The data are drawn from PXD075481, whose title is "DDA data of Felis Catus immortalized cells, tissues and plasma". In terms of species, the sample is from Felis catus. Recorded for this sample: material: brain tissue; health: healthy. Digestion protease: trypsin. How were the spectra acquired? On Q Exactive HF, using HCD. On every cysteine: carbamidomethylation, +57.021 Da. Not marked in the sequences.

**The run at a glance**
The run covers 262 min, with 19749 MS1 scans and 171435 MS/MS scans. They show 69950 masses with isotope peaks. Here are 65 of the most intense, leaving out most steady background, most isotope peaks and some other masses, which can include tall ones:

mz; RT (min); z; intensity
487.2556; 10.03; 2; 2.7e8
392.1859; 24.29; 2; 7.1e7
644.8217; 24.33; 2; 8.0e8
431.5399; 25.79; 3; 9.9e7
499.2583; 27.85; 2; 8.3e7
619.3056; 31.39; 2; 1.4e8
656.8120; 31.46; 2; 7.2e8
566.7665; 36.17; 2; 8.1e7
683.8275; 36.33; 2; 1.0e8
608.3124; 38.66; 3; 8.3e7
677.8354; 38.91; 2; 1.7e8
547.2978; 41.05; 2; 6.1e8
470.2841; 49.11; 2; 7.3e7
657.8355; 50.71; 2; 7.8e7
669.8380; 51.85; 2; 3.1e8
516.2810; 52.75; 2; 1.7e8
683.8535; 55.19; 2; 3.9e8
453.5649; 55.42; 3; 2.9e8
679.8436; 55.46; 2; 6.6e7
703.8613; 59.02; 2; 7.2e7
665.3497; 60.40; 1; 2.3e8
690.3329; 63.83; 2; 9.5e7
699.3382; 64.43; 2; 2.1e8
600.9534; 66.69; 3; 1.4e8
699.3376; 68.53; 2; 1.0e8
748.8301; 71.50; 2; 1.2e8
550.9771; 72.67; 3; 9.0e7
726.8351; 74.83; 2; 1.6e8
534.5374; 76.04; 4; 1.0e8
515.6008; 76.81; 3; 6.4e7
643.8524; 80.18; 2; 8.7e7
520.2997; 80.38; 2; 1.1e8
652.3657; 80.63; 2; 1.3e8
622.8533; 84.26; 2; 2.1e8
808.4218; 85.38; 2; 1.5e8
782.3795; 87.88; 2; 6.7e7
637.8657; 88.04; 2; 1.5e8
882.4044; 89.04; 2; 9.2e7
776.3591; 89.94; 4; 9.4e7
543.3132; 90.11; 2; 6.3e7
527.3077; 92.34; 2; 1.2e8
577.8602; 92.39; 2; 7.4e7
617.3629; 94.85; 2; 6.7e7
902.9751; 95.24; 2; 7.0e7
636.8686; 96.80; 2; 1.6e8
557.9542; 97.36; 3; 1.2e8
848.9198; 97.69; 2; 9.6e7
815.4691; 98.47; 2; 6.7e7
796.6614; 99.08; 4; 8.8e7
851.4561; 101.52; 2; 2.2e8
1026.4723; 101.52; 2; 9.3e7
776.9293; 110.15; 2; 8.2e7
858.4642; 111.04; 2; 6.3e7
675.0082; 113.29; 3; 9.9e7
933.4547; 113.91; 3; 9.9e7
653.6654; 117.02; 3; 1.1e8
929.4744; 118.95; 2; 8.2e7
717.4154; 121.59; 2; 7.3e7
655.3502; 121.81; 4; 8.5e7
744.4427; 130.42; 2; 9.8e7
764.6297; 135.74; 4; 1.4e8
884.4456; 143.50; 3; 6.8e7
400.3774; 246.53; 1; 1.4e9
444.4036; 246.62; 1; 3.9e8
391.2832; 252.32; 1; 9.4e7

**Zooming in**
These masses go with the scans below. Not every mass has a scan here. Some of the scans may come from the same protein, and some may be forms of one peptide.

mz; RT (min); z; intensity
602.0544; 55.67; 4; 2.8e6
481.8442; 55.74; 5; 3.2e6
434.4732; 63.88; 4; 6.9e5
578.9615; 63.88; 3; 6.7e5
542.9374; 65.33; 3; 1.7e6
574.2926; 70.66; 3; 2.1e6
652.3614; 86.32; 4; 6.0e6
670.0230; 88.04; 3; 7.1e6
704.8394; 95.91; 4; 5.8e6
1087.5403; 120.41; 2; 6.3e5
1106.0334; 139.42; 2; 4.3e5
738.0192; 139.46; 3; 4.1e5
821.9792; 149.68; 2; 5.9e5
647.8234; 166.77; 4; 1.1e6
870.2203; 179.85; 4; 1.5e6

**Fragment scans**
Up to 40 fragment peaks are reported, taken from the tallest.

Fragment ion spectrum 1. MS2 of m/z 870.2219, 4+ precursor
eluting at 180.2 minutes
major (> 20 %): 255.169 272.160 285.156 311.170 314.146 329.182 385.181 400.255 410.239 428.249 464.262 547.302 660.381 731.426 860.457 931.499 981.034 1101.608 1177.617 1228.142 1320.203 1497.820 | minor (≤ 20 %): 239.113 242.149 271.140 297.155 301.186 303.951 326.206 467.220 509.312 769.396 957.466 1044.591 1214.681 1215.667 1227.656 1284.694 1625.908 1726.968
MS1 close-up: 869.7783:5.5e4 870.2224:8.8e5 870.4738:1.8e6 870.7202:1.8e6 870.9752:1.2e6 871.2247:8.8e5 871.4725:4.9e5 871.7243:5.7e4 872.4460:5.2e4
Likeliest peptide: SLAGVVNAQALTSAFSPHTKPWIGLAEALGALMR, good
Peaks accounted for: [(1497.820, "y_14"), (1101.608, "y_11"), (547.302, "y_5"), (931.499, "y_9"), (860.457, "y_8"), (731.426, "y_7"), (329.182, "b_4"), (660.381, "y_6"), (311.170, "b_4-H2O"), (314.146, "internal-NAQ"), (400.255, "a_5"), (385.181, "internal-NAQA"), (981.034, "y_18++"), (464.262, "internal-PHTK"), (410.239, "b_5-H2O"), (428.249, "b_5"), (285.156, "internal-VNA"), (272.160, "b_3"), (271.140, "internal-AQA"), (1726.968, "y_16"), (1214.681, "y_12"), (1625.908, "y_15"), (1227.656, "y_23++"), (301.186, "a_4"), (239.113, "internal-HT"), (1044.591, "y_10"), (509.312, "b_6-H2O"), (242.149, "internal-LAG")]

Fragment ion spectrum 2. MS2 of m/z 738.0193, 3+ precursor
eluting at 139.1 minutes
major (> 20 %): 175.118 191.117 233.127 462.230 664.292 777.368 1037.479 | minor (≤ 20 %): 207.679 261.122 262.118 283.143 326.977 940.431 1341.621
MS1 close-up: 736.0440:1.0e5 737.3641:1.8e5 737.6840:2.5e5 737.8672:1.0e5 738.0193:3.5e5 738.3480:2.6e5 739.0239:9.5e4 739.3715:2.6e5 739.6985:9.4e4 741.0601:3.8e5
Likeliest peptide: AFGFNVLFYDPYLSDGTER via the M+1 peak, good
Peaks accounted for: [(462.230, "y_4"), (664.292, "y_6"), (1037.479, "y_9"), (777.368, "y_7"), (175.118, "y_1"), (233.127, "internal-PY-CO"), (191.117, "a_2"), (940.431, "y_8"), (261.122, "internal-PY"), (262.118, "internal-FN")]

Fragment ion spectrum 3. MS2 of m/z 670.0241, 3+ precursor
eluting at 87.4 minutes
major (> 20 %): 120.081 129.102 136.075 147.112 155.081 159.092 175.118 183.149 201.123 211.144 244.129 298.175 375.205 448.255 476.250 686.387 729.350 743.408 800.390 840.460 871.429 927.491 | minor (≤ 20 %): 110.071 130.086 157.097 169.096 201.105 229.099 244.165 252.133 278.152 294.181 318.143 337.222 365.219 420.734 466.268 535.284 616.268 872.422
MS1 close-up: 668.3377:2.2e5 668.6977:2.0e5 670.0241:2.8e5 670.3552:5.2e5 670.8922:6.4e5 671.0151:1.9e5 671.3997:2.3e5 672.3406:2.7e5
Likeliest peptide: KDEWGLAAPISPGPLTPMK, firm
Peaks accounted for: [(375.205, "y_3"), (183.149, "internal-PI-CO"), (871.429, "b_8"), (840.460, "y_8"), (129.102, "y_1-H2O"), (211.144, "internal-PI"), (743.408, "y_7"), (147.112, "y_1"), (155.081, "internal-PG"), (686.387, "y_6"), (927.491, "y_9"), (800.390, "b_7"), (159.092, "imm(W)"), (298.175, "internal-PIS"), (729.350, "b_6"), (476.250, "y_4"), (201.123, "internal-IS"), (244.129, "b_2"), (130.086, "y_1-NH3"), (616.268, "b_5"), (365.219, "internal-PGPL"), (229.099, "internal-PM"), (278.152, "y_2"), (420.734, "y_8++"), (169.096, "internal-AP"), (252.133, "internal-PGP"), (201.105, "internal-PM-CO")]

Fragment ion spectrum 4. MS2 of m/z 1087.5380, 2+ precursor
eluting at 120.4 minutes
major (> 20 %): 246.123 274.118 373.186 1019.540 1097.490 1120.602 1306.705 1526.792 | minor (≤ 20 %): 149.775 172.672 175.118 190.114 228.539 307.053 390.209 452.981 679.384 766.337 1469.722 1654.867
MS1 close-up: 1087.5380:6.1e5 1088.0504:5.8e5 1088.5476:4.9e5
Likeliest peptide: SWVFQGYSVTGPSVYELVR, firm
Peaks accounted for: [(274.118, "b_2"), (1120.602, "y_10"), (1526.792, "y_14"), (1306.705, "y_12"), (1019.540, "y_9"), (373.186, "b_3"), (246.123, "a_2"), (175.118, "y_1"), (679.384, "y_5"), (1654.867, "y_15")]

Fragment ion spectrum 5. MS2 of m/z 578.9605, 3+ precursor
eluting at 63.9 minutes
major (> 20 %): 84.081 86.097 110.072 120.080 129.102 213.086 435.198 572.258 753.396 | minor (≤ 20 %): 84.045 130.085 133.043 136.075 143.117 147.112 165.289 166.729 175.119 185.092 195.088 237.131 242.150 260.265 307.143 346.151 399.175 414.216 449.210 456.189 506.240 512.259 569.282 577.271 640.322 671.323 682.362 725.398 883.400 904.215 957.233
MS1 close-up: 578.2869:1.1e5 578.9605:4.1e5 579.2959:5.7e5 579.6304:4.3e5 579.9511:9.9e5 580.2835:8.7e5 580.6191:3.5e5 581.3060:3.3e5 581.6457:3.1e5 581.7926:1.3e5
Likeliest peptide: GFGHIGIAVPDVHGACK, firm
Peaks accounted for: [(110.072, "imm(H)"), (86.097, "imm(L/I)"), (84.081, "imm(K-NH3)"), (129.102, "y_1-H2O"), (435.198, "y_4"), (120.080, "imm(F)"), (572.258, "y_5"), (213.086, "internal-PD"), (753.396, "b_8"), (147.112, "y_1"), (130.085, "y_1-NH3"), (512.259, "b_5"), (671.323, "y_6"), (883.400, "y_8"), (399.175, "b_4"), (682.362, "b_7"), (195.088, "internal-GH"), (569.282, "b_6"), (185.092, "internal-PD-CO"), (577.271, "internal-PDVHGA"), (242.150, "internal-GIA"), (307.143, "y_2"), (133.043, "imm(C(cam))"), (449.210, "internal-PDVH"), (237.131, "internal-VH")]

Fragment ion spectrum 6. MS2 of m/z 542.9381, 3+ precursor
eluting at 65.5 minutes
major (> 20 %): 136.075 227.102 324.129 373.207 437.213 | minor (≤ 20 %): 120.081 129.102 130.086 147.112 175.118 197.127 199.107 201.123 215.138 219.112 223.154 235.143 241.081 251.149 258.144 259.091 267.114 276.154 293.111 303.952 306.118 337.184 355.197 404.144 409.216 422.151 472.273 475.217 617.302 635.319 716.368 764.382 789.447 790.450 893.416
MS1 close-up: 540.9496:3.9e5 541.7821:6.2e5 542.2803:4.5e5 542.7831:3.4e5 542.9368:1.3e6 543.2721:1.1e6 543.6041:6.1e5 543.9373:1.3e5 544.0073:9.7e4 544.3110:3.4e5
Likeliest peptide: DAHIPTVEEYVPEK, firm
Peaks accounted for: [(373.207, "y_3"), (324.129, "b_3"), (437.213, "b_4"), (136.075, "imm(Y)"), (227.102, "internal-PE"), (147.112, "y_1"), (617.302, "b_6-H2O"), (635.319, "b_6"), (219.112, "b_4++"), (199.107, "internal-PT"), (409.216, "a_4"), (472.273, "y_4"), (259.091, "internal-EE"), (129.102, "y_1-H2O"), (893.416, "y_7"), (251.149, "internal-HI"), (276.154, "y_2"), (130.086, "y_1-NH3"), (306.118, "b_3-H2O"), (258.144, "y_2-H2O"), (764.382, "y_6"), (404.144, "internal-EEY-H2O"), (201.123, "internal-TV"), (355.197, "y_3-H2O"), (293.111, "internal-EY"), (241.081, "internal-EE-H2O"), (223.154, "internal-HI-CO"), (422.151, "internal-EEY"), (197.127, "internal-VP"), (716.368, "b_7-H2O")]

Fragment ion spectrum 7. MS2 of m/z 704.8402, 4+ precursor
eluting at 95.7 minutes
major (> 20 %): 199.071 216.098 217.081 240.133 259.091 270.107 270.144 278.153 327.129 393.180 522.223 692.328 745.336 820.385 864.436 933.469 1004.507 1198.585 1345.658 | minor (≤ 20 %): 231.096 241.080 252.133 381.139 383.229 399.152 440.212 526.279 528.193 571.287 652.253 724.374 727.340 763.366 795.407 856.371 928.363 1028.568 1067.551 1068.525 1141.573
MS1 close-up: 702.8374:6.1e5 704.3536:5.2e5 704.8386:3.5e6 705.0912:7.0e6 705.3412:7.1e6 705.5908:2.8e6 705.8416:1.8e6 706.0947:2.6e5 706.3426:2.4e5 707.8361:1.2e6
Likeliest peptide: DTQGTEEEKAPTALFGHALGAGLEDMK, firm
Peaks accounted for: [(278.153, "y_2"), (820.385, "y_8"), (933.469, "y_9"), (199.071, "b_2-H2O"), (1004.507, "y_10"), (864.436, "y_17++"), (692.328, "y_6"), (217.081, "b_2"), (393.180, "y_3"), (1198.585, "y_12"), (270.144, "internal-APT"), (327.129, "b_3-H2O"), (522.223, "y_4"), (1345.658, "y_13"), (259.091, "internal-EE"), (1141.573, "y_11"), (252.133, "internal-APT-H2O"), (571.287, "y_11++"), (241.080, "internal-EE-H2O"), (383.229, "internal-PTAL"), (727.340, "b_14-H2O++"), (763.366, "y_7"), (231.096, "internal-TE")]

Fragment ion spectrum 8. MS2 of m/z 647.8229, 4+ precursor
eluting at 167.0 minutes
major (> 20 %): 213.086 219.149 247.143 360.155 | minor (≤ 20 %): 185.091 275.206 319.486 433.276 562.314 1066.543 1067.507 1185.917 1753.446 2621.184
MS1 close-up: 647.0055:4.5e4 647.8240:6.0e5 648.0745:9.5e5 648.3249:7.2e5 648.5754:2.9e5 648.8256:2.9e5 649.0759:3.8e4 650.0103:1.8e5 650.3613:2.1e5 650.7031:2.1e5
Likeliest peptide: FVIPDFMSFTSHIDELFESAKK, tentative
Peaks accounted for: [(219.149, "a_2"), (247.143, "b_2"), (213.086, "internal-PD"), (360.155, "internal-PDF"), (185.091, "internal-PD-CO"), (433.276, "y_4"), (562.314, "y_5"), (1066.543, "y_9"), (275.206, "y_2")]

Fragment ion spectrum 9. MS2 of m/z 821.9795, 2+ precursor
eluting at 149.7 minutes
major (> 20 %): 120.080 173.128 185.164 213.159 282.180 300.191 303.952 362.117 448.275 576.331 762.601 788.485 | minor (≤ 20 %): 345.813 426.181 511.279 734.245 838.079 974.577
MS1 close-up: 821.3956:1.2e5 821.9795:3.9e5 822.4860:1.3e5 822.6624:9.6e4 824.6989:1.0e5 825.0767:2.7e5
Likeliest peptide: LVSLQQWLVQLTSK, good
Peaks accounted for: [(185.164, "a_2"), (576.331, "y_5"), (282.180, "b_3-H2O"), (788.485, "y_7"), (448.275, "y_4"), (213.159, "b_2"), (300.191, "b_3")]

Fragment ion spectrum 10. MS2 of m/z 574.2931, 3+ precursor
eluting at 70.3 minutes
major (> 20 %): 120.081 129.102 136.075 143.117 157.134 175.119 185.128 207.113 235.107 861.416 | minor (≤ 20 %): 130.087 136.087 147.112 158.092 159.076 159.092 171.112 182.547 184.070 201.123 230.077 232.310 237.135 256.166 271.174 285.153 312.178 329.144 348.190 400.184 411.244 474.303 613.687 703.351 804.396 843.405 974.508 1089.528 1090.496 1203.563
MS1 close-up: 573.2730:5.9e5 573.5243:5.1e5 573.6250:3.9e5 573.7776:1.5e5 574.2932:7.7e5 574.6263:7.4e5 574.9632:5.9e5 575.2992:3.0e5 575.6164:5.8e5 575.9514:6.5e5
Likeliest peptide: YAIAVNDLGTEYVHR, firm
Peaks accounted for: [(136.075, "imm(Y)"), (861.416, "y_7"), (207.113, "a_2"), (143.117, "internal-AV-CO"), (235.107, "b_2"), (175.119, "y_1"), (185.128, "internal-AI"), (157.134, "internal-AI-CO"), (230.077, "internal-ND"), (1203.563, "y_10"), (974.508, "y_8"), (171.112, "internal-AV"), (804.396, "y_6"), (312.178, "y_2"), (411.244, "y_3"), (1089.528, "y_9"), (703.351, "y_5"), (329.144, "internal-VND"), (348.190, "b_3"), (400.184, "internal-AVND"), (256.166, "internal-AIA"), (843.405, "y_7-H2O"), (158.092, "y_1-NH3"), (285.153, "internal-AVN"), (237.135, "internal-VH"), (159.076, "internal-GT")]

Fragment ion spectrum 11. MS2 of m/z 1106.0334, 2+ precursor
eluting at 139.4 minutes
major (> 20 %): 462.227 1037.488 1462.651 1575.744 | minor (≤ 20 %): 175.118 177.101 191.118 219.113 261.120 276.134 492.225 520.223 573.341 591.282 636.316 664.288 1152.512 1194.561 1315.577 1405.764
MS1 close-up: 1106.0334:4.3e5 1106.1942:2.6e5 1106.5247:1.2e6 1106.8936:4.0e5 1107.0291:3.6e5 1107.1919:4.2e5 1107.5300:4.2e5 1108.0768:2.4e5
Likeliest peptide: AFGFNVLFYDPYLSDGTER, firm
Peaks accounted for: [(1037.488, "y_9"), (462.227, "y_4"), (1462.651, "y_12"), (1575.744, "y_13"), (1315.577, "y_11"), (1152.512, "y_10"), (276.134, "b_3"), (664.288, "y_6"), (175.118, "y_1"), (520.223, "b_5-NH3"), (191.118, "a_2"), (219.113, "b_2"), (636.316, "b_6")]

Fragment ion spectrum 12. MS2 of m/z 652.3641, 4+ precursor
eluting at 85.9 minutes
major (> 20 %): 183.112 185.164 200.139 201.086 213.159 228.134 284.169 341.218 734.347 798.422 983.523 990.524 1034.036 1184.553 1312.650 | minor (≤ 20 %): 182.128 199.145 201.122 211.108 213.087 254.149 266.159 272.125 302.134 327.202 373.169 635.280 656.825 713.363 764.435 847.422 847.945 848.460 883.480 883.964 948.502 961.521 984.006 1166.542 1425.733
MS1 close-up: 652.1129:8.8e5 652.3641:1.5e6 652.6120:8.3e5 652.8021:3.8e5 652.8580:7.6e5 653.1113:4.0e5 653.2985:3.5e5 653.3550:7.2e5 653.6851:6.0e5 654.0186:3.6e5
Likeliest peptide: IVQVVTAEAVAVLKGEQEKEAEHK via the M+1 peak, good
Peaks accounted for: [(185.164, "a_2"), (341.218, "b_3"), (228.134, "internal-VQ"), (200.139, "internal-VQ-CO"), (1184.553, "y_10"), (213.159, "b_2"), (183.112, "internal-VT-H2O"), (798.422, "y_14++"), (1312.650, "y_11"), (201.086, "internal-AE"), (1034.036, "y_19++"), (983.523, "y_18++"), (284.169, "y_2"), (883.480, "y_16++"), (272.125, "internal-AEA"), (302.134, "internal-TAE"), (373.169, "internal-TAEA"), (713.363, "y_12++"), (201.122, "internal-VT"), (1425.733, "y_12"), (656.825, "y_11++"), (199.145, "internal-VV"), (327.202, "internal-VQV"), (266.159, "y_2-H2O"), (1166.542, "y_10-H2O"), (847.945, "y_15++")]

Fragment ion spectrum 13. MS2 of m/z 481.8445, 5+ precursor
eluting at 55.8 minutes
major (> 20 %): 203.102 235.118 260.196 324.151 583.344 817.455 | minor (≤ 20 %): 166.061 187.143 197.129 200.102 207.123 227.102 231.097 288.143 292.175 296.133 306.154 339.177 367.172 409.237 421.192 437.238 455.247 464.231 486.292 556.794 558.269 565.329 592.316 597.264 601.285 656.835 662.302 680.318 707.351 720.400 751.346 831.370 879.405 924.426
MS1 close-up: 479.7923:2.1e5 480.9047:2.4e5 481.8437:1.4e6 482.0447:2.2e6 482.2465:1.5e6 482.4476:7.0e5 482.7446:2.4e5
Likeliest peptide: APHWTSAQLTEASAHPHPPEIK, firm
Peaks accounted for: [(583.344, "y_5"), (235.118, "internal-PH"), (817.455, "y_7"), (260.196, "y_2"), (203.102, "internal-TE-CO"), (592.316, "y_11++"), (231.097, "internal-TE"), (486.292, "y_4"), (662.302, "b_6-H2O"), (680.318, "b_6"), (207.123, "internal-PH-CO"), (288.143, "b_3-H2O"), (565.329, "y_5-H2O"), (367.172, "b_7-H2O++"), (292.175, "y_5++"), (879.405, "b_8"), (409.237, "y_7++"), (720.400, "y_6"), (556.794, "y_10++"), (751.346, "b_7"), (437.238, "internal-PPEI"), (200.102, "internal-AQ"), (296.133, "internal-SAH"), (656.835, "y_12++"), (306.154, "b_3"), (707.351, "y_13++"), (558.269, "internal-PHPPE"), (227.102, "internal-PE")]

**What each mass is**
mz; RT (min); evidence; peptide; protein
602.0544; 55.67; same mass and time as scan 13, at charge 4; APHWTSAQLTEASAHPHPPEIK; MAP2
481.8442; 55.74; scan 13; APHWTSAQLTEASAHPHPPEIK; MAP2
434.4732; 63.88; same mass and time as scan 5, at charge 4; GFGHIGIAVPDVHGACK; GLO1
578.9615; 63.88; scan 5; GFGHIGIAVPDVHGACK; GLO1
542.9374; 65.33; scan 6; DAHIPTVEEYVPEK; MAP2
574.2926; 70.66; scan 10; YAIAVNDLGTEYVHR; GLS
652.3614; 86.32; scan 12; IVQVVTAEAVAVLKGEQEKEAEHK via the M+1 peak; MAP2
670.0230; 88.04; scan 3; KDEWGLAAPISPGPLTPMK; MAP2
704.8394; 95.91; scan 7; DTQGTEEEKAPTALFGHALGAGLEDMK; MAP2
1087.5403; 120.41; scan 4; SWVFQGYSVTGPSVYELVR; GATD1
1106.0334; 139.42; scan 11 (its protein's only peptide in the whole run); AFGFNVLFYDPYLSDGTER; CTBP1 (rests on one peptide)
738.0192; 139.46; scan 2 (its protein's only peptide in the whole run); AFGFNVLFYDPYLSDGTER via the M+1 peak; CTBP1 (rests on one peptide)
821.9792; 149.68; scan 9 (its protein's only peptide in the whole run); LVSLQQWLVQLTSK; MT-ATP6 (rests on one peptide)
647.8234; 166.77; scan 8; FVIPDFMSFTSHIDELFESAKK (uncertain); GLS, if the peptide is right
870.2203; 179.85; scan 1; SLAGVVNAQALTSAFSPHTKPWIGLAEALGALMR; PHGDH

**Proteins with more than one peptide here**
- Scans 3, 6, 7, 12 and 13: 5 peptides of Microtubule-associated protein (MAP2, A0ABI7YUH5). These scans cover residues 11-32, 94-117, 375-401, 438-456 and 556-569 of its 2001 residues.